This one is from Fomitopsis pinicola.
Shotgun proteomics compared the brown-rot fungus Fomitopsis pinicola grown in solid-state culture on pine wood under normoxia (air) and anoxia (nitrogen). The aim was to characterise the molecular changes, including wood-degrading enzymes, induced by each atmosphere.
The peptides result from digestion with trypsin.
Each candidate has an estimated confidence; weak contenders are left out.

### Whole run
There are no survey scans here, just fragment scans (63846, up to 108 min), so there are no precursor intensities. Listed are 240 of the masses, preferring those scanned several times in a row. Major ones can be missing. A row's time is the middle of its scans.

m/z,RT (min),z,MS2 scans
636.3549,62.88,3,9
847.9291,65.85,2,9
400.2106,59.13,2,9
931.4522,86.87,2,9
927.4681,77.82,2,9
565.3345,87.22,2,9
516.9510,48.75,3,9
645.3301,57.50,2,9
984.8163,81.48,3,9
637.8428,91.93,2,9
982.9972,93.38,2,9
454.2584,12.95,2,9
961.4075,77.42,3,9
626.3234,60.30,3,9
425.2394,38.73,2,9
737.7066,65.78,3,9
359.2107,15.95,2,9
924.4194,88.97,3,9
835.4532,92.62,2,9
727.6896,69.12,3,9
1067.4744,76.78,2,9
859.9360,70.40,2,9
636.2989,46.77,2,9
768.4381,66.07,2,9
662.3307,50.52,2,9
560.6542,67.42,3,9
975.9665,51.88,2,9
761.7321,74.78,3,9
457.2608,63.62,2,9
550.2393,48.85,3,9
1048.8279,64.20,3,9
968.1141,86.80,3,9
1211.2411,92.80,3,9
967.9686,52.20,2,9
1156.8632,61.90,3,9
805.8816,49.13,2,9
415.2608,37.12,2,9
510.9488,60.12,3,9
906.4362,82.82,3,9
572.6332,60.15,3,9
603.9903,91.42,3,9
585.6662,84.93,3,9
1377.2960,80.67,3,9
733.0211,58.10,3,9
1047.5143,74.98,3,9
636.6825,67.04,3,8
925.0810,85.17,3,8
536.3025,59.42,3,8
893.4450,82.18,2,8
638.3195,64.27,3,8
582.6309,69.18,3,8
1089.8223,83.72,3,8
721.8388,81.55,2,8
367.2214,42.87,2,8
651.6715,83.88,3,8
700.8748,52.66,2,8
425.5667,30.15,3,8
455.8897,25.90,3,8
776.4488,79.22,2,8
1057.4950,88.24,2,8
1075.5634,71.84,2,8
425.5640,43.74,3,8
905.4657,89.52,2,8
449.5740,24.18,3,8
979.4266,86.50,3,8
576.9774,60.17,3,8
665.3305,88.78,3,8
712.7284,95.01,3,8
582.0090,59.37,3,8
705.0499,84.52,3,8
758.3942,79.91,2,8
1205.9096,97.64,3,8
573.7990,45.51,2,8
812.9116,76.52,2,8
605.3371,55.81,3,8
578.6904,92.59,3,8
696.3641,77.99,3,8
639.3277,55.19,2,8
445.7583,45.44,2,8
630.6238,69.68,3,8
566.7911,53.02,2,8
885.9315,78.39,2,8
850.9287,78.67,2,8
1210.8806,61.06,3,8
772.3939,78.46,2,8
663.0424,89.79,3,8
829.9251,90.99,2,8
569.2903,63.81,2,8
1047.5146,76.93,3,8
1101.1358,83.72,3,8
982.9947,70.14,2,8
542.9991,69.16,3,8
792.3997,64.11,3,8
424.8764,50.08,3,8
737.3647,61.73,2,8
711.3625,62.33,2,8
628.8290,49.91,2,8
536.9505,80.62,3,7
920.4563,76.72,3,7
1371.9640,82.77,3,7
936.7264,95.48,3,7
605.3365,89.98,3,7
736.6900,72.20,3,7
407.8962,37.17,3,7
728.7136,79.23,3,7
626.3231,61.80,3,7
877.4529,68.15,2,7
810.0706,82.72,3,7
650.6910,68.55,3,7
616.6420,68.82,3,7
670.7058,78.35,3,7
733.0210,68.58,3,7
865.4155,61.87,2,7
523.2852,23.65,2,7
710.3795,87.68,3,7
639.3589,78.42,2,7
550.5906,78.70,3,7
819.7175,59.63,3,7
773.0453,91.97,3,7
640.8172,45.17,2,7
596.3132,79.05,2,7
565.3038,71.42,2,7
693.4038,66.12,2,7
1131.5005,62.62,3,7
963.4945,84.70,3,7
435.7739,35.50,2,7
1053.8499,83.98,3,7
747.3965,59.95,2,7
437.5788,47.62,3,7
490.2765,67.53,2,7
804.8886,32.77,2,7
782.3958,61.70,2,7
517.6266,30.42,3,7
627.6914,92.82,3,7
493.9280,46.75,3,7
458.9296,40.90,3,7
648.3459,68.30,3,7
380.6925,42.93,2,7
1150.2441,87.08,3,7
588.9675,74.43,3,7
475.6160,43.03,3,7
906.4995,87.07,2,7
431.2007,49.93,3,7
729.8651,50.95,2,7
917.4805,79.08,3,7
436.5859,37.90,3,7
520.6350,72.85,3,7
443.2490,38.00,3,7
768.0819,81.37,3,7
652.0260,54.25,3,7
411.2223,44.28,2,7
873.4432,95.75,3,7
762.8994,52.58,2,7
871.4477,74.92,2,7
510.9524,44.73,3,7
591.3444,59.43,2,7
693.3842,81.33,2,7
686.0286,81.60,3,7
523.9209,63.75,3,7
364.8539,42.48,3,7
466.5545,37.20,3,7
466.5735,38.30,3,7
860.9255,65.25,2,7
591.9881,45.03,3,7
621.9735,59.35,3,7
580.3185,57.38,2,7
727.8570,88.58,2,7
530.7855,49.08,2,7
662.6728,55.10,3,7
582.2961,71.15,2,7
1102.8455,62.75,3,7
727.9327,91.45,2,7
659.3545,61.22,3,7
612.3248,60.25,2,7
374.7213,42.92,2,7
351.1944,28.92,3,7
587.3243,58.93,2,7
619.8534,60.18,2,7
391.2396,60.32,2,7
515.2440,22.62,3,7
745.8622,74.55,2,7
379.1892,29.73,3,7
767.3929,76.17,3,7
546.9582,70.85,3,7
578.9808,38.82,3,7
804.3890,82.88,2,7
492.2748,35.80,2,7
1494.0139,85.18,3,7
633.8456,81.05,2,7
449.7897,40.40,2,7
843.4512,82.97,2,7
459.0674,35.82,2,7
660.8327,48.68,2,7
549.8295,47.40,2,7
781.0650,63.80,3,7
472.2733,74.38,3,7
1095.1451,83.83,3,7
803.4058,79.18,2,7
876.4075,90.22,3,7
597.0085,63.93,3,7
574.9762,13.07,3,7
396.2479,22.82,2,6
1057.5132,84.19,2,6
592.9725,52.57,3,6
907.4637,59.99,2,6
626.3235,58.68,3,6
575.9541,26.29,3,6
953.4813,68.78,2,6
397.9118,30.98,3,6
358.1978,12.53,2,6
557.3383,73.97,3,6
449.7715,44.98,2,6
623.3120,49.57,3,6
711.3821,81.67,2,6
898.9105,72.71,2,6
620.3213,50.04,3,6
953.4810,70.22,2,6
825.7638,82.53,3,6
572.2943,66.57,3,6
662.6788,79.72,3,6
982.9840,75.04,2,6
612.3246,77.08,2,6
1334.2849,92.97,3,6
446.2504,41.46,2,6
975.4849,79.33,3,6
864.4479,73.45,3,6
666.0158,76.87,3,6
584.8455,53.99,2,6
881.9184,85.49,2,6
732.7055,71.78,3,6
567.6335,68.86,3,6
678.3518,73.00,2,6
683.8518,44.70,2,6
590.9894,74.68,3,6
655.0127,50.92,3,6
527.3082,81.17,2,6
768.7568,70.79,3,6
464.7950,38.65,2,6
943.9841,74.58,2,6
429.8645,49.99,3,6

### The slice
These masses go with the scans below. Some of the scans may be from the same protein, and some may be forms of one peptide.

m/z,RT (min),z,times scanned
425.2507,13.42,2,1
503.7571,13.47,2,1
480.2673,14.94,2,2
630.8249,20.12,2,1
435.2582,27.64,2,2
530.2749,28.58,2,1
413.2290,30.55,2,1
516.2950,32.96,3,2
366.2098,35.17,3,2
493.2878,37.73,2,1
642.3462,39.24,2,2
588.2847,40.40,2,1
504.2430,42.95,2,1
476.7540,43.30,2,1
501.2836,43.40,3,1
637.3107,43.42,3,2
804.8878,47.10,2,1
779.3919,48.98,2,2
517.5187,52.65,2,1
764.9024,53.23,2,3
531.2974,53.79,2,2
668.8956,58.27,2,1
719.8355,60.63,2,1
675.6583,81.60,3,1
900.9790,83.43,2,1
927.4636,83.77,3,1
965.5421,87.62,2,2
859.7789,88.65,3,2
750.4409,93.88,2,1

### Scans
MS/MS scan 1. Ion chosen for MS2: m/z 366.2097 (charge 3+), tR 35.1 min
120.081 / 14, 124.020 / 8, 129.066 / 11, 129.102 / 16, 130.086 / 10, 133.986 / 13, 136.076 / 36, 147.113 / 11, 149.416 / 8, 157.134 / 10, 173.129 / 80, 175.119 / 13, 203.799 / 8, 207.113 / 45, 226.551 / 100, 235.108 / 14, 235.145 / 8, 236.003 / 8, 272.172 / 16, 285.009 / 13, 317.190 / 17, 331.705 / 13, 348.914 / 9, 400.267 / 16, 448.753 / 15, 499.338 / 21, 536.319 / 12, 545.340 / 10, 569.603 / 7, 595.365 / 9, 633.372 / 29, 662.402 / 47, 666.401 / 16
Rank 1: SLSFYVKPR
Estimated probability: 0.99
From: ABC transporter domain-containing protein (FOMPIDRAFT_1030989, S8E2Q7, Fomitopsis schrenkii)
Ion assignments:
mz,ion
120.081,imm(F)
136.076,imm(Y)
173.129,a2
175.119,y1
207.113,internal-SF-CO
235.108,internal-SF
272.172,y2
331.705,y5++
400.267,y3
448.753,y7++
499.338,y4
662.402,y5

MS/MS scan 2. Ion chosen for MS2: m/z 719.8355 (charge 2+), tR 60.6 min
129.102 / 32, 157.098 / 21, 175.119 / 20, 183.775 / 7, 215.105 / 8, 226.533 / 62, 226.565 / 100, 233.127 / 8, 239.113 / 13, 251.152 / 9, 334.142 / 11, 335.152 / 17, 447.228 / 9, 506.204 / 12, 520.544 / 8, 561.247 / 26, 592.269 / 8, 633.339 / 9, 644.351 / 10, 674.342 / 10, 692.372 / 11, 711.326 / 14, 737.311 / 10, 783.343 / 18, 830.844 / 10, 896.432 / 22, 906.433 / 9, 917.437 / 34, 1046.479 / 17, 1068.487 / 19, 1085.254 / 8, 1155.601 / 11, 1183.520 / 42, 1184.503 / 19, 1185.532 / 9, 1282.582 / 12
Rank 1: GVVDGDLC(cam)ETFAR
Estimated probability: 0.99
From: Pre-mRNA-splicing factor RSE1 (FOMPIDRAFT_95487, S8EML1, Fomitopsis schrenkii)
Ion assignments:
mz,ion
129.102,a2
157.098,b2
175.119,y1
711.326,parent-NH3++
783.343,y6
896.432,y7
1068.487,y9
1183.520,y10
1282.582,y11

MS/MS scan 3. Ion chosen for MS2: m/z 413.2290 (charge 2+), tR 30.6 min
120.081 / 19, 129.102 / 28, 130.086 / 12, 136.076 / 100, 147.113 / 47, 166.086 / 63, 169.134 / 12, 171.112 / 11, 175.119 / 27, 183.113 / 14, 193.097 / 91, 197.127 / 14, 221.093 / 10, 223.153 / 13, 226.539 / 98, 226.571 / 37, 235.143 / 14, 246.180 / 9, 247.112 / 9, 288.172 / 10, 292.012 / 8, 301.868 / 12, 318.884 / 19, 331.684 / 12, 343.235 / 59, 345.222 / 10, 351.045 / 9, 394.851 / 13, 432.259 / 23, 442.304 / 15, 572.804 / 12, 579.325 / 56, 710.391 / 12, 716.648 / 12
Rank 1: GYYVPVK
Estimated probability: 0.98
From: Pre-mRNA-splicing factor RSE1 (FOMPIDRAFT_95487, S8EML1, Fomitopsis schrenkii)
Ion assignments:
mz,ion
129.102,y1-H2O
130.086,y1-NH3
136.076,imm(Y)
147.113,y1
193.097,a2
221.093,b2
246.180,y2
343.235,y3
442.304,y4

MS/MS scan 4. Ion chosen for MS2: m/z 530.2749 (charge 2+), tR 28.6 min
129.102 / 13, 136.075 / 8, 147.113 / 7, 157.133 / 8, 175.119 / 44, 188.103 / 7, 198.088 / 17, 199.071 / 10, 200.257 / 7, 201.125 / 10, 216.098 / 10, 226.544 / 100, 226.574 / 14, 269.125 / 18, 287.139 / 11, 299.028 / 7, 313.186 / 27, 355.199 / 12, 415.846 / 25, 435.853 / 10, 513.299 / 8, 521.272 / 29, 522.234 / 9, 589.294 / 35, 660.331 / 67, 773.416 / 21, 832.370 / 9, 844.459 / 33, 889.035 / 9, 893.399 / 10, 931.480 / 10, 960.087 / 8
Rank 1: QSAIAGELDR
Estimated probability: 0.99
From: Pre-mRNA-splicing factor RSE1 (FOMPIDRAFT_95487, S8EML1, Fomitopsis schrenkii)
Ion assignments:
mz,ion
175.119,y1
188.103,a2
198.088,b2-H2O
199.071,b2-NH3
216.098,b2
269.125,b3-H2O
313.186,internal-AIAG
521.272,parent-H2O++
589.294,y5
660.331,y6
773.416,y7
844.459,y8
931.480,y9

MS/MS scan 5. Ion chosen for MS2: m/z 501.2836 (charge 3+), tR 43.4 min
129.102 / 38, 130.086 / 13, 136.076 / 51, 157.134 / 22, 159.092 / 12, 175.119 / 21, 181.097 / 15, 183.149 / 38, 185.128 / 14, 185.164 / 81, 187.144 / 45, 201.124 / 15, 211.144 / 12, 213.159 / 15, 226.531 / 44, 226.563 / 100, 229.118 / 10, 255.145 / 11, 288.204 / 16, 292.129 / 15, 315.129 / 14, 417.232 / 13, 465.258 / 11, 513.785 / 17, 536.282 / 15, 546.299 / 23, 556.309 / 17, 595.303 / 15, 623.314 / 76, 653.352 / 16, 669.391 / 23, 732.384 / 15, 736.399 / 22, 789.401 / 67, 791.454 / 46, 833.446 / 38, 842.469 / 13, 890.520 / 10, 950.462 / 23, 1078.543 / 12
Rank 1: LKQDAIPLSYTPR
Estimated probability: 0.99
From: Pre-mRNA-splicing factor RSE1 (FOMPIDRAFT_95487, S8EML1, Fomitopsis schrenkii)
Ion assignments:
mz,ion
136.076,imm(Y)
175.119,y1
255.145,y2-NH3
315.129,internal-QDA
417.232,y7++
465.258,y8-NH3++
536.282,y4
556.309,b5
623.314,y5
669.391,b6
736.399,y6
833.446,y7

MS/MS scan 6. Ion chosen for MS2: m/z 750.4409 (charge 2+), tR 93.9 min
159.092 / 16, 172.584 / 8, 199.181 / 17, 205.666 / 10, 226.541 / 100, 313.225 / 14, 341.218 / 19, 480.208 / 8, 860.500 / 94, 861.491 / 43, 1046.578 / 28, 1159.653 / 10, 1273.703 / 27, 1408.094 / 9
Rank 1: ILGGLWPVYGGIVR
Estimated probability: 0.90
From: ABC transporter domain-containing protein (FOMPIDRAFT_1030989, S8E2Q7, Fomitopsis schrenkii)
Ion assignments:
mz,ion
159.092,imm(W)
199.181,a2
313.225,a4
341.218,b4
860.500,y8
1046.578,y9
1159.653,y10
1273.703,y12

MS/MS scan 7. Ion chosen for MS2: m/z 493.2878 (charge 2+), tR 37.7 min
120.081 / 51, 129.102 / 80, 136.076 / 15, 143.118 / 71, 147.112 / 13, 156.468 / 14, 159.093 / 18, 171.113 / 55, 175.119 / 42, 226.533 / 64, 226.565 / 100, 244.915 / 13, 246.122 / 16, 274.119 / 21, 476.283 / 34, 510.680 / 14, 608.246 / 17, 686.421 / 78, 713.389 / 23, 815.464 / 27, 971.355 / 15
Rank 1: AVEPLLSTR
Estimated probability: 0.98
From: Uncharacterized protein (FOMPIDRAFT_1044491, S8ESY2, Fomitopsis schrenkii)
Ion assignments:
mz,ion
143.118,a2
171.113,b2
175.119,y1
476.283,y4
686.421,y6
815.464,y7

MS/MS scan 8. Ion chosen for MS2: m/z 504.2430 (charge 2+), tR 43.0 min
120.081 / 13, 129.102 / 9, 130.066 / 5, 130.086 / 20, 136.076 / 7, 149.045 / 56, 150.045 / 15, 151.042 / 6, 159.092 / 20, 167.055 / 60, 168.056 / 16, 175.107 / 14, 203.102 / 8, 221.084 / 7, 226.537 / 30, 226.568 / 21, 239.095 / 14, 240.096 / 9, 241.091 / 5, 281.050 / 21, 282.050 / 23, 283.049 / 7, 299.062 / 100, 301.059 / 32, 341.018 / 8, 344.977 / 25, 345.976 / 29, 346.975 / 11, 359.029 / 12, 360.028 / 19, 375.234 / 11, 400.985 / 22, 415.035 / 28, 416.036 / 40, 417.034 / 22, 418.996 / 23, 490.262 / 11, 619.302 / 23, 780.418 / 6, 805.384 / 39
Rank 1: TTWEDLSR
Estimated probability: 0.90
From: Cytolysin (FOMPIDRAFT_82673, S8E2V8, Fomitopsis schrenkii)
Ion assignments:
mz,ion
159.092,imm(W)
175.107,a2
203.102,b2
375.234,y3
490.262,y4
619.302,y5
805.384,y6

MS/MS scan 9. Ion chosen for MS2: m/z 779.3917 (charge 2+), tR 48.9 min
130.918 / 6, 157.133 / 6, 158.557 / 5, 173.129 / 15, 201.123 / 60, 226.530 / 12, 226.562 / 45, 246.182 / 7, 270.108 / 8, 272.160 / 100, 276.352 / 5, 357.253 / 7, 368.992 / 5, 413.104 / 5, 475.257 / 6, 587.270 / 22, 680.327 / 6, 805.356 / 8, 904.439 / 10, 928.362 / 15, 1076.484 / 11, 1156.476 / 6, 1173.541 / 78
Rank 1: SLALPGDVSNENDVK
Estimated probability: 0.99
From: NAD-binding protein (FOMPIDRAFT_86503, S8FEM8, Fomitopsis schrenkii)
Ion assignments:
mz,ion
173.129,a2
201.123,b2
246.182,y2
270.108,internal-PGD
272.160,b3
475.257,y4
587.270,y11++
904.439,y8
1076.484,y10
1173.541,y11

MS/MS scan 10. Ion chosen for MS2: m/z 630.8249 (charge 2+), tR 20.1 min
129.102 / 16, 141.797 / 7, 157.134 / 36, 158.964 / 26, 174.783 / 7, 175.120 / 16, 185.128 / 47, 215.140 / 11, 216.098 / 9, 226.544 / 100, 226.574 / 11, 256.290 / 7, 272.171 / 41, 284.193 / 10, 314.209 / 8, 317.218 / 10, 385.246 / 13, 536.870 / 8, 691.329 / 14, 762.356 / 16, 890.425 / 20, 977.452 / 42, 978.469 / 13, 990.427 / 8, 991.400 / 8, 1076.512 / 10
Rank 1: ALVSGAATEENAK
Estimated probability: 0.90
From: ABC transporter domain-containing protein (FOMPIDRAFT_1030989, S8E2Q7, Fomitopsis schrenkii)
Ion assignments:
mz,ion
129.102,y1-H2O
157.134,a2
185.128,b2
216.098,internal-SGA
284.193,b3
691.329,y6
762.356,y7
890.425,y9
977.452,y10
1076.512,y11

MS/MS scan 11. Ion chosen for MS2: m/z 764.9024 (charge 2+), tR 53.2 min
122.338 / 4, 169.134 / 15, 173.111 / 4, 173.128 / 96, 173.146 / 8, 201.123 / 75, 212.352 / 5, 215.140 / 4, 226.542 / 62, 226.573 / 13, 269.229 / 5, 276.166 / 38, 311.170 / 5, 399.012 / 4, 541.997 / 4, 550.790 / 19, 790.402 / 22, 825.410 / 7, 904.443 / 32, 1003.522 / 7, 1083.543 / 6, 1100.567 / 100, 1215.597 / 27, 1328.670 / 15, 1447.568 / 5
Rank 1: TVLDPVNGQLTDTR
Estimated probability: 0.99
From: Pre-mRNA-splicing factor RSE1 (FOMPIDRAFT_95487, S8EML1, Fomitopsis schrenkii)
Ion assignments:
mz,ion
173.128,a2
201.123,b2
215.140,internal-LT
276.166,y2
311.170,internal-PVN
550.790,y10++
790.402,y7
904.443,y8
1003.522,y9
1083.543,y10-NH3
1100.567,y10
1215.597,y11
1328.670,y12

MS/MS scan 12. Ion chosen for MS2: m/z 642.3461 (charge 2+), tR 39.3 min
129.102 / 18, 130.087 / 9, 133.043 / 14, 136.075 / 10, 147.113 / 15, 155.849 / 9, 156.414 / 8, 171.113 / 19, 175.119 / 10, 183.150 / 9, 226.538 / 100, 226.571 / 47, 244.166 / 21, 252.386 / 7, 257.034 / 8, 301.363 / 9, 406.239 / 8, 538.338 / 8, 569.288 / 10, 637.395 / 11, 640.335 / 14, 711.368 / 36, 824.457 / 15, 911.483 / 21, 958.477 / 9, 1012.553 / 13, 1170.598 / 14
Rank 1: IGTTSLAAYSATK
Estimated probability: 0.99
From: NAD-binding protein (FOMPIDRAFT_86503, S8FEM8, Fomitopsis schrenkii)
Ion assignments:
mz,ion
129.102,y1-H2O
130.087,y1-NH3
136.075,imm(Y)
147.113,y1
171.113,b2
244.166,a3
569.288,y5
640.335,y6
711.368,y7
824.457,y8
911.483,y9
1170.598,y12

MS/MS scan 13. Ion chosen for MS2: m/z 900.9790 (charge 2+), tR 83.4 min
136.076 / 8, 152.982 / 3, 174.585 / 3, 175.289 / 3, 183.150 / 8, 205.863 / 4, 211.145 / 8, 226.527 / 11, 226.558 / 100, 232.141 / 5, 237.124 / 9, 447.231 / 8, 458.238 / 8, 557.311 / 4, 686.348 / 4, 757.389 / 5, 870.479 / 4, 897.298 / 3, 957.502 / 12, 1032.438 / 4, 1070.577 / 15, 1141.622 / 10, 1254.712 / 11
Rank 1: AMGSTVLALSIAEVPEGR
Estimated probability: 0.99
From: Pre-mRNA-splicing factor RSE1 (FOMPIDRAFT_95487, S8EML1, Fomitopsis schrenkii)
Ion assignments:
mz,ion
232.141,y2
458.238,y4
557.311,y5
686.348,y6
757.389,y7
870.479,y8
957.502,y9
1070.577,y10
1141.622,y11
1254.712,y12

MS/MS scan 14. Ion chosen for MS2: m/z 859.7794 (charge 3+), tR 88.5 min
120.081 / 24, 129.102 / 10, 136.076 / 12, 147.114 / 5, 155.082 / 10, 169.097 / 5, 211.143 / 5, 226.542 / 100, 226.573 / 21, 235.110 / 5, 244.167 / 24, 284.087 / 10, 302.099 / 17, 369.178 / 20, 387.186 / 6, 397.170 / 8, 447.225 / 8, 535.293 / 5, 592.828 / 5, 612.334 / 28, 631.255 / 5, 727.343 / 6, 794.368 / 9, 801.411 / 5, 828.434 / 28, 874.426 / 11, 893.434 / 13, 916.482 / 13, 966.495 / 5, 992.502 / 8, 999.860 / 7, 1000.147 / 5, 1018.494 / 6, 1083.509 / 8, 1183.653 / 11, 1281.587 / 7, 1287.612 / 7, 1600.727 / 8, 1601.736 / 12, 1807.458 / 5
Rank 1: HGLEVEEVVSSDLPGIPNAVWTTK
Estimated probability: 0.90
From: Pre-mRNA-splicing factor RSE1 (FOMPIDRAFT_95487, S8EML1, Fomitopsis schrenkii)
Ion assignments:
mz,ion
129.102,y1-H2O
147.114,y1
447.225,b8++
535.293,y4
794.368,b7
801.411,y7-H2O
893.434,b8
916.482,y8
992.502,b9
1183.653,y11
1281.587,b12
Probably co-isolated: EGDILQVSHPYGDFFFDPAAEPK (3+), giving y2 244.167, b3 302.099, y6 612.334, y8 874.426, y14 1600.727

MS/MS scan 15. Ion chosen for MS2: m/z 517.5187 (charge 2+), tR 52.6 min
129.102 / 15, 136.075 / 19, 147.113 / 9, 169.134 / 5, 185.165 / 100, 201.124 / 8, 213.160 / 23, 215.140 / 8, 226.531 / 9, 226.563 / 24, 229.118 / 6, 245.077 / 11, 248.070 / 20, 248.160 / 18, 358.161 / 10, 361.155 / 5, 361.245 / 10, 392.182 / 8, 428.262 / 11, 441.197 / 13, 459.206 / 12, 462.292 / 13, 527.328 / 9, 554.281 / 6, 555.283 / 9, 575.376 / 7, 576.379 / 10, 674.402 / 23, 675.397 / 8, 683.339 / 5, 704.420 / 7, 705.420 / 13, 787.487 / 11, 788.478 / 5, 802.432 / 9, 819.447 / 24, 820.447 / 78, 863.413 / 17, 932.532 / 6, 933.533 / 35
Rank 1: unassigned
Seems to contain ions of: VLDELTLTK (2+), giving y1 147.113, b2 213.160, y2 248.160, y3 361.245, y4 462.292, y5 575.376, y6 704.420, y7 819.447, y8 932.532

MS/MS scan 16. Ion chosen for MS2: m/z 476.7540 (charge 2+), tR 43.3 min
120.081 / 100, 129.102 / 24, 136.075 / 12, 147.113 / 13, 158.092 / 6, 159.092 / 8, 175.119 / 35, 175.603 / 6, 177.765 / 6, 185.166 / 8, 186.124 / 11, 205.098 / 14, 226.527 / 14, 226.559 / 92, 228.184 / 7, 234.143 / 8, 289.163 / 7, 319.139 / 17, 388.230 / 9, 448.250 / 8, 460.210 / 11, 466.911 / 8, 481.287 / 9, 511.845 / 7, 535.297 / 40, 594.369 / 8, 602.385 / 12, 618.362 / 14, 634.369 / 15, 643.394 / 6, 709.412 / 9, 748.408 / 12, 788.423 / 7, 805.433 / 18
Rank 1: FGNVFVNR
Estimated probability: 0.99
From: Pre-mRNA-splicing factor RSE1 (FOMPIDRAFT_95487, S8EML1, Fomitopsis schrenkii)
Ion assignments:
mz,ion
120.081,imm(F)
158.092,y1-NH3
175.119,y1
205.098,b2
289.163,y2
319.139,b3
388.230,y3
535.297,y4
634.369,y5
748.408,y6
805.433,y7

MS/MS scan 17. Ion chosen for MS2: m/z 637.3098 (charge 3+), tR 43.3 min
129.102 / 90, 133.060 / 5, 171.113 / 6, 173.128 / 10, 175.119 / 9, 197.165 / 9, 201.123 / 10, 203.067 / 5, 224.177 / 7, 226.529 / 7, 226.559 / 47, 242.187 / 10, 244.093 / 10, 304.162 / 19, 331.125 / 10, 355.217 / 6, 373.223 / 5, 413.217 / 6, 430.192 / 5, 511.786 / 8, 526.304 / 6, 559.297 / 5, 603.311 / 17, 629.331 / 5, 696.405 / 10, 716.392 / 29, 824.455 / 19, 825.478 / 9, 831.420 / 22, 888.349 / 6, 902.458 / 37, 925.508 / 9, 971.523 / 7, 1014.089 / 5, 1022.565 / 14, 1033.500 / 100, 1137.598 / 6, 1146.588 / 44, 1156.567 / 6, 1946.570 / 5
Rank 1: ISDQVDDDPTGAGILHEK
Estimated probability: 0.90
From: Pre-mRNA-splicing factor RSE1 (FOMPIDRAFT_95487, S8EML1, Fomitopsis schrenkii)
Ion assignments:
mz,ion
129.102,y1-H2O
173.128,a2
201.123,b2
413.217,y3
511.786,y10++
526.304,y4
696.405,y6
824.455,y8
888.349,b8
925.508,y9
1022.565,y10
1137.598,y11

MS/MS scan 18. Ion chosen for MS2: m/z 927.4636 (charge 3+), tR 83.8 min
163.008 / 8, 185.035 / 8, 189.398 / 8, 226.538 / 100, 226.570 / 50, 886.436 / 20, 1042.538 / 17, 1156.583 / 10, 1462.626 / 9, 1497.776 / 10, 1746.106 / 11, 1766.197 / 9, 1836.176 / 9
Rank 1: TVGHPVETSC(cam)TILDLNGVSISNFYR with an M+1 precursor
Estimated probability: 0.60
From: CRAL-TRIO domain-containing protein (FOMPIDRAFT_1062919, S8DQQ0, Fomitopsis schrenkii), if the peptide is right
Ion assignments:
mz,ion
886.436,y7
1042.538,y9
1156.583,y10
1497.776,y13

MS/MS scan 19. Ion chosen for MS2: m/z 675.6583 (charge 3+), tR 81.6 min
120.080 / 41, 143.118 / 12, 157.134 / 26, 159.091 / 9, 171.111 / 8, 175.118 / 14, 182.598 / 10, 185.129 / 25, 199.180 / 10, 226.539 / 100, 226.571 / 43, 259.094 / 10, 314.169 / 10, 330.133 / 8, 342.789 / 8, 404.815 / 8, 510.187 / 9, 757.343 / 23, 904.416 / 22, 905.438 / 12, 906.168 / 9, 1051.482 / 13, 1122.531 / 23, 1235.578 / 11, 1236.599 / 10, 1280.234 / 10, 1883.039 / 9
Rank 1: LAEFAEEIAFFGGEHTEK
Estimated probability: 0.90
From: ABC transporter domain-containing protein (FOMPIDRAFT_1030989, S8E2Q7, Fomitopsis schrenkii)
Ion assignments:
mz,ion
120.080,imm(F)
157.134,a2
185.129,b2
314.169,b3
757.343,y7
904.416,y8
1051.482,y9
1122.531,y10

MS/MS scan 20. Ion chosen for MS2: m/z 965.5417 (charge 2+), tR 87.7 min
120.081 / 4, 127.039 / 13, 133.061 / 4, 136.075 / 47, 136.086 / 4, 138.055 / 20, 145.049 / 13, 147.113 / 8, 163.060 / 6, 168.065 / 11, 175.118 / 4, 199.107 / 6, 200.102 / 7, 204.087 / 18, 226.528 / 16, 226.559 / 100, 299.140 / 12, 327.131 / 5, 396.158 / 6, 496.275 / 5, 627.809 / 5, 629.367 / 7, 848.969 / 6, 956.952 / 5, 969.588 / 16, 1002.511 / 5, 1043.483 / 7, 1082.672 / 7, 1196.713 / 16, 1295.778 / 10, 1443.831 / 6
Rank 1: TSPTTFVNIGLQNGVLLR
Estimated probability: 0.90
From: Pre-mRNA-splicing factor RSE1 (FOMPIDRAFT_95487, S8EML1, Fomitopsis schrenkii)
Ion assignments:
mz,ion
120.081,imm(F)
175.118,y1
969.588,y9
1082.672,y10
1196.713,y11
1295.778,y12

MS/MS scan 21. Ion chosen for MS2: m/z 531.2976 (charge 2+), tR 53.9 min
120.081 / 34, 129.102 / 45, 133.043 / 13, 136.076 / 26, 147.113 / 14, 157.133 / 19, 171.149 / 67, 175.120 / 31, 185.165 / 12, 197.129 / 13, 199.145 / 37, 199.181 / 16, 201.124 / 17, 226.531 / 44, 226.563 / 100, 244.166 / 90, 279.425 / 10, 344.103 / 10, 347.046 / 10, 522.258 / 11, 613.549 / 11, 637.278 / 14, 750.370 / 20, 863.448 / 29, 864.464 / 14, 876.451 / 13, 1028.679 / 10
Rank 1: VVILDYDPK
Estimated probability: 0.99
From: Pre-mRNA-splicing factor RSE1 (FOMPIDRAFT_95487, S8EML1, Fomitopsis schrenkii)
Ion assignments:
mz,ion
129.102,y1-H2O
136.076,imm(Y)
147.113,y1
171.149,a2
199.145,b2
244.166,y2
522.258,y4
637.278,y5
750.370,y6
863.448,y7

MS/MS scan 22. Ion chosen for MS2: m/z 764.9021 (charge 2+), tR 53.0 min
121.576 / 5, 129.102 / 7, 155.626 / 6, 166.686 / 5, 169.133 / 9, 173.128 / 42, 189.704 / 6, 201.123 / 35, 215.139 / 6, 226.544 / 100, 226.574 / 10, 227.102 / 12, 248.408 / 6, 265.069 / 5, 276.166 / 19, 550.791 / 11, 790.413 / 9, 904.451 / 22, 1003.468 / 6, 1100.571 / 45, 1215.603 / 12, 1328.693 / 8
Same precursor as scan 11 and at about the same time. Recurring here: that scan's b2, y2, y7, y8, y10, y10++, y11 and y12.
Rank 1: TVLDPVNGQLTDTR
Estimated probability: 0.90
From: Pre-mRNA-splicing factor RSE1 (FOMPIDRAFT_95487, S8EML1, Fomitopsis schrenkii)
Ion assignments:
mz,ion
173.128,a2
201.123,b2
215.139,internal-LT
276.166,y2
550.791,y10++
790.413,y7
904.451,y8
1100.571,y10
1215.603,y11
1328.693,y12

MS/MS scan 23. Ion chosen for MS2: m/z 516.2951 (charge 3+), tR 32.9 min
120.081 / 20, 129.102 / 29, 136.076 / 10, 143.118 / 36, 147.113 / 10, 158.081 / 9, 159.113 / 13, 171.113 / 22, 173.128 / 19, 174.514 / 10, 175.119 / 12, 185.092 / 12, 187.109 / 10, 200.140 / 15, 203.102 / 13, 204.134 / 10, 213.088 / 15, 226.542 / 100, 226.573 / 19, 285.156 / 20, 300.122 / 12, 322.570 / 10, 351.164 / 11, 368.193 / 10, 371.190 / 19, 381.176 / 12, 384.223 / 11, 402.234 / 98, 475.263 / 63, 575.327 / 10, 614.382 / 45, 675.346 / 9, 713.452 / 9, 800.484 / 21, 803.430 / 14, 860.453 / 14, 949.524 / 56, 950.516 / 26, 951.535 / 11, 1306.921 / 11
Rank 1: LGNLTVPQQHALQK
Estimated probability: 0.90
From: CRAL-TRIO domain-containing protein (FOMPIDRAFT_1062919, S8DQQ0, Fomitopsis schrenkii)
Ion assignments:
mz,ion
129.102,y1-H2O
143.118,a2
147.113,y1
171.113,b2
285.156,b3
475.263,y8++
575.327,y10++
949.524,y8
951.535,b9

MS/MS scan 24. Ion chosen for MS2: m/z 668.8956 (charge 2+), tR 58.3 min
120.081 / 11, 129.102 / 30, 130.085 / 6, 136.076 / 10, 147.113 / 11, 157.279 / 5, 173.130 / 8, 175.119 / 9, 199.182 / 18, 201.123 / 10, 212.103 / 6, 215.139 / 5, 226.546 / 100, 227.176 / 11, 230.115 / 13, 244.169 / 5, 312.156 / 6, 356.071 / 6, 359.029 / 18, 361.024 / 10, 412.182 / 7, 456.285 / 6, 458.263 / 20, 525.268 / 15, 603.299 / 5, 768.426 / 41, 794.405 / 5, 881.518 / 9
Rank 1: LLTQIPAENLPK
Estimated probability: 0.90
From: CRAL-TRIO domain-containing protein (FOMPIDRAFT_1062919, S8DQQ0, Fomitopsis schrenkii)
Ion assignments:
mz,ion
129.102,y1-H2O
130.085,y1-NH3
147.113,y1
199.182,a2
227.176,b2
244.169,y2
412.182,internal-PAEN
456.285,b4
525.268,internal-PAENL
768.426,y7
881.518,y8

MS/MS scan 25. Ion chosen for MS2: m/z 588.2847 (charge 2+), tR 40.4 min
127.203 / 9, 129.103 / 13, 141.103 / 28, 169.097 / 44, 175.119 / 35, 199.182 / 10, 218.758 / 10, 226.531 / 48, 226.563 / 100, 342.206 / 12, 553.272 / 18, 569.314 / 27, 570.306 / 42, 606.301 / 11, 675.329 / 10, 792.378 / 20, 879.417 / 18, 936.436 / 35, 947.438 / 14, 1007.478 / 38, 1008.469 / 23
Rank 1: APAGSWASC(cam)IR
Estimated probability: 0.99
From: Pre-mRNA-splicing factor RSE1 (FOMPIDRAFT_95487, S8EML1, Fomitopsis schrenkii)
Ion assignments:
mz,ion
141.103,a2
169.097,b2
175.119,y1
606.301,y5
792.378,y6
879.417,y7
936.436,y8
1007.478,y9

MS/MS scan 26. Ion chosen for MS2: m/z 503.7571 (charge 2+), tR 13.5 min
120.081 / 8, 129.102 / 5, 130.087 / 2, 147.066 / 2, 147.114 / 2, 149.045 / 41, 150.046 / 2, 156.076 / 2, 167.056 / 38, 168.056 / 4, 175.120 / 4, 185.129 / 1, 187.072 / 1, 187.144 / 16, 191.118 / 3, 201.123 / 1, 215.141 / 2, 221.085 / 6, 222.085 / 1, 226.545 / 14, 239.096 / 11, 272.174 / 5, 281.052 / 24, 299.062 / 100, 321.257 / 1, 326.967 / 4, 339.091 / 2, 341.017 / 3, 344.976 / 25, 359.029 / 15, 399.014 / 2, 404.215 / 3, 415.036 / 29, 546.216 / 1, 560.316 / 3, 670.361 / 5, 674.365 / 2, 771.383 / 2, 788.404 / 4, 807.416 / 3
Rank 1: FANNSAVQR
Estimated probability: 0.90
From: Uncharacterized protein (FOMPIDRAFT_1113759, S8G1Q0, Fomitopsis schrenkii)
Ion assignments:
mz,ion
120.081,imm(F)
175.120,y1
191.118,a2
560.316,y5
674.365,y6
771.383,y7-NH3
788.404,y7

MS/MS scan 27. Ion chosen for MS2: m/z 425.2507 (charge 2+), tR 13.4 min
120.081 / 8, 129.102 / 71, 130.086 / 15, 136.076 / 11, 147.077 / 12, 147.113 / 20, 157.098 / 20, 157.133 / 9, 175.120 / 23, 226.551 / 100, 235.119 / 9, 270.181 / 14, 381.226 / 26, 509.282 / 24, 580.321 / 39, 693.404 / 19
Rank 1: GVLAGAPHK
Estimated probability: 0.99
From: Pre-mRNA-splicing factor RSE1 (FOMPIDRAFT_95487, S8EML1, Fomitopsis schrenkii)
Ion assignments:
mz,ion
129.102,a2
130.086,y1-NH3
147.113,y1
157.098,b2
235.119,internal-PH
270.181,b3
381.226,y3
509.282,y5
580.321,y6
693.404,y7

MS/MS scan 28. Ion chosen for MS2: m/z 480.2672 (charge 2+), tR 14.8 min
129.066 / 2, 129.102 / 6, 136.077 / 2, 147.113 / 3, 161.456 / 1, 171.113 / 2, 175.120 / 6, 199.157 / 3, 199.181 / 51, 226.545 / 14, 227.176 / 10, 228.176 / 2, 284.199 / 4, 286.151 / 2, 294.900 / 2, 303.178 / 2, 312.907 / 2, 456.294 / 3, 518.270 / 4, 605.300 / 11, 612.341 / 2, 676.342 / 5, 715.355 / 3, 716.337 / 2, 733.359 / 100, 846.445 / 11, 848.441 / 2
Rank 1: IIGASSQAGR
Estimated probability: 0.99
From: NAD-binding protein (FOMPIDRAFT_86503, S8FEM8, Fomitopsis schrenkii)
Ion assignments:
mz,ion
129.066,internal-GA
171.113,internal-IG
175.120,y1
199.181,a2
227.176,b2
284.199,b3
286.151,y3-NH3
303.178,y3
518.270,y5
605.300,y6
676.342,y7
715.355,y8-H2O
716.337,y8-NH3
733.359,y8
846.445,y9

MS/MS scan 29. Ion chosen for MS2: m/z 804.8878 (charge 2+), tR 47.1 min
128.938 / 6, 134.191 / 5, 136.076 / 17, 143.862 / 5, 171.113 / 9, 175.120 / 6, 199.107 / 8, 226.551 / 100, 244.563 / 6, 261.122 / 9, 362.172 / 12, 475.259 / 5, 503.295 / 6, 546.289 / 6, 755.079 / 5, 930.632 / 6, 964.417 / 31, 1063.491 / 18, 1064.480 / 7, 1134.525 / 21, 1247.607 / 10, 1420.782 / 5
Rank 1: TPYLAVGC(cam)EDQTVR
Estimated probability: 0.99
From: Pre-mRNA-splicing factor RSE1 (FOMPIDRAFT_95487, S8EML1, Fomitopsis schrenkii)
Ion assignments:
mz,ion
136.076,imm(Y)
171.113,a2
175.120,y1
199.107,b2
261.122,internal-PY
362.172,b3
475.259,b4
503.295,y4
546.289,b5
964.417,y8
1063.491,y9
1134.525,y10
1247.607,y11

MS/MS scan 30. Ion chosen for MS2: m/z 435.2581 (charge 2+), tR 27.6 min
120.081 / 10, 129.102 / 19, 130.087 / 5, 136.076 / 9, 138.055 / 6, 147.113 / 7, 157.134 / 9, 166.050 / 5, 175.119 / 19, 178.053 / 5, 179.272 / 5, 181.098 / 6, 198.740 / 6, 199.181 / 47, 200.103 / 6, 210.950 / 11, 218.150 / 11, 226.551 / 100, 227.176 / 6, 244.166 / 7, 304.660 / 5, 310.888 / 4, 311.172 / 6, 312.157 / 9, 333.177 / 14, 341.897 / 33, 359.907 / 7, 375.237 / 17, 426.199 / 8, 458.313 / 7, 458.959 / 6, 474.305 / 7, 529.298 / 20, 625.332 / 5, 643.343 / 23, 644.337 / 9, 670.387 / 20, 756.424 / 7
Rank 1: IINPVDAK
Estimated probability: 0.99
From: Pre-mRNA-splicing factor RSE1 (FOMPIDRAFT_95487, S8EML1, Fomitopsis schrenkii)
Ion assignments:
mz,ion
129.102,y1-H2O
130.087,y1-NH3
147.113,y1
199.181,a2
218.150,y2
227.176,b2
311.172,internal-NPV
312.157,internal-PVD
333.177,y3
426.199,internal-NPVD
529.298,y5
625.332,y6-H2O
643.343,y6
756.424,y7

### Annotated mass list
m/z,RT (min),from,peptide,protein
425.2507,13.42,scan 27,GVLAGAPHK,Pre-mRNA-splicing factor RSE1 (S8EML1)
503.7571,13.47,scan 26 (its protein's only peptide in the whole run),FANNSAVQR,Uncharacterized protein (S8G1Q0) (rests on one peptide)
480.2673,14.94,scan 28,IIGASSQAGR,NAD-binding protein (S8FEM8)
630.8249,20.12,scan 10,ALVSGAATEENAK,ABC transporter domain-containing protein (S8E2Q7)
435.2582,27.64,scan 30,IINPVDAK,Pre-mRNA-splicing factor RSE1 (S8EML1)
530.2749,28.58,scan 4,QSAIAGELDR,Pre-mRNA-splicing factor RSE1 (S8EML1)
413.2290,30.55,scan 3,GYYVPVK,Pre-mRNA-splicing factor RSE1 (S8EML1)
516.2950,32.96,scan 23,LGNLTVPQQHALQK,CRAL-TRIO domain-containing protein (S8DQQ0)
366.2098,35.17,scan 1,SLSFYVKPR,ABC transporter domain-containing protein (S8E2Q7)
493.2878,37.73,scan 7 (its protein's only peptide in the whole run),AVEPLLSTR,Uncharacterized protein (S8ESY2) (rests on one peptide)
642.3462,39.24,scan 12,IGTTSLAAYSATK,NAD-binding protein (S8FEM8)
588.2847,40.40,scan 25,APAGSWASC(cam)IR,Pre-mRNA-splicing factor RSE1 (S8EML1)
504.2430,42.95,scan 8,TTWEDLSR,Cytolysin (S8E2V8)
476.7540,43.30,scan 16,FGNVFVNR,Pre-mRNA-splicing factor RSE1 (S8EML1)
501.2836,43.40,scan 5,LKQDAIPLSYTPR,Pre-mRNA-splicing factor RSE1 (S8EML1)
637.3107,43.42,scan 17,ISDQVDDDPTGAGILHEK,Pre-mRNA-splicing factor RSE1 (S8EML1)
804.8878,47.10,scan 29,TPYLAVGC(cam)EDQTVR,Pre-mRNA-splicing factor RSE1 (S8EML1)
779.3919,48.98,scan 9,SLALPGDVSNENDVK,NAD-binding protein (S8FEM8)
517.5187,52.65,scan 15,unassigned,-
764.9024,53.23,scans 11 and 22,TVLDPVNGQLTDTR,Pre-mRNA-splicing factor RSE1 (S8EML1)
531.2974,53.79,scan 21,VVILDYDPK,Pre-mRNA-splicing factor RSE1 (S8EML1)
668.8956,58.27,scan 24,LLTQIPAENLPK,CRAL-TRIO domain-containing protein (S8DQQ0)
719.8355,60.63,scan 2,GVVDGDLC(cam)ETFAR,Pre-mRNA-splicing factor RSE1 (S8EML1)
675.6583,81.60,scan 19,LAEFAEEIAFFGGEHTEK,ABC transporter domain-containing protein (S8E2Q7)
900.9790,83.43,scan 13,AMGSTVLALSIAEVPEGR,Pre-mRNA-splicing factor RSE1 (S8EML1)
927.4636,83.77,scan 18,TVGHPVETSC(cam)TILDLNGVSISNFYR with an M+1 precursor (uncertain),"CRAL-TRIO domain-containing protein (S8DQQ0), if the peptide is right"
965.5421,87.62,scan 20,TSPTTFVNIGLQNGVLLR,Pre-mRNA-splicing factor RSE1 (S8EML1)
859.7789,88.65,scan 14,HGLEVEEVVSSDLPGIPNAVWTTK,Pre-mRNA-splicing factor RSE1 (S8EML1)
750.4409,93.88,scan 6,ILGGLWPVYGGIVR,ABC transporter domain-containing protein (S8E2Q7)

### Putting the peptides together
- Scans 1, 6, 10 and 19: 4 peptides of ABC transporter domain-containing protein (FOMPIDRAFT_1030989, S8E2Q7, Fomitopsis schrenkii). These scans cover residues 300-317, 436-448, 480-488 and 507-520 of its 712 residues.
- Scans 2, 3, 4, 5, 11, 13, 14, 16, 17, 20, 21, 22, 25, 27, 29 and 30: 15 peptides of Pre-mRNA-splicing factor RSE1 (FOMPIDRAFT_95487, S8EML1, Fomitopsis schrenkii). These scans cover residues 87-95, 455-478, 597-614, 617-630, 668-699, 783-795, 852-870, 1045-1052, 1057-1083, 1160-1179 and 1185-1194 of its 1213 residues.
- Scans 9, 12 and 28: 3 peptides of NAD-binding protein (FOMPIDRAFT_86503, S8FEM8, Fomitopsis schrenkii). These scans cover residues 59-73 and 140-162 of its 259 residues.
- Scans 23 and 24: 2 peptides of CRAL-TRIO domain-containing protein (FOMPIDRAFT_1062919, S8DQQ0, Fomitopsis schrenkii). These scans cover residues 26-39 and 253-264 of its 296 residues. Scan 18 may belong here too.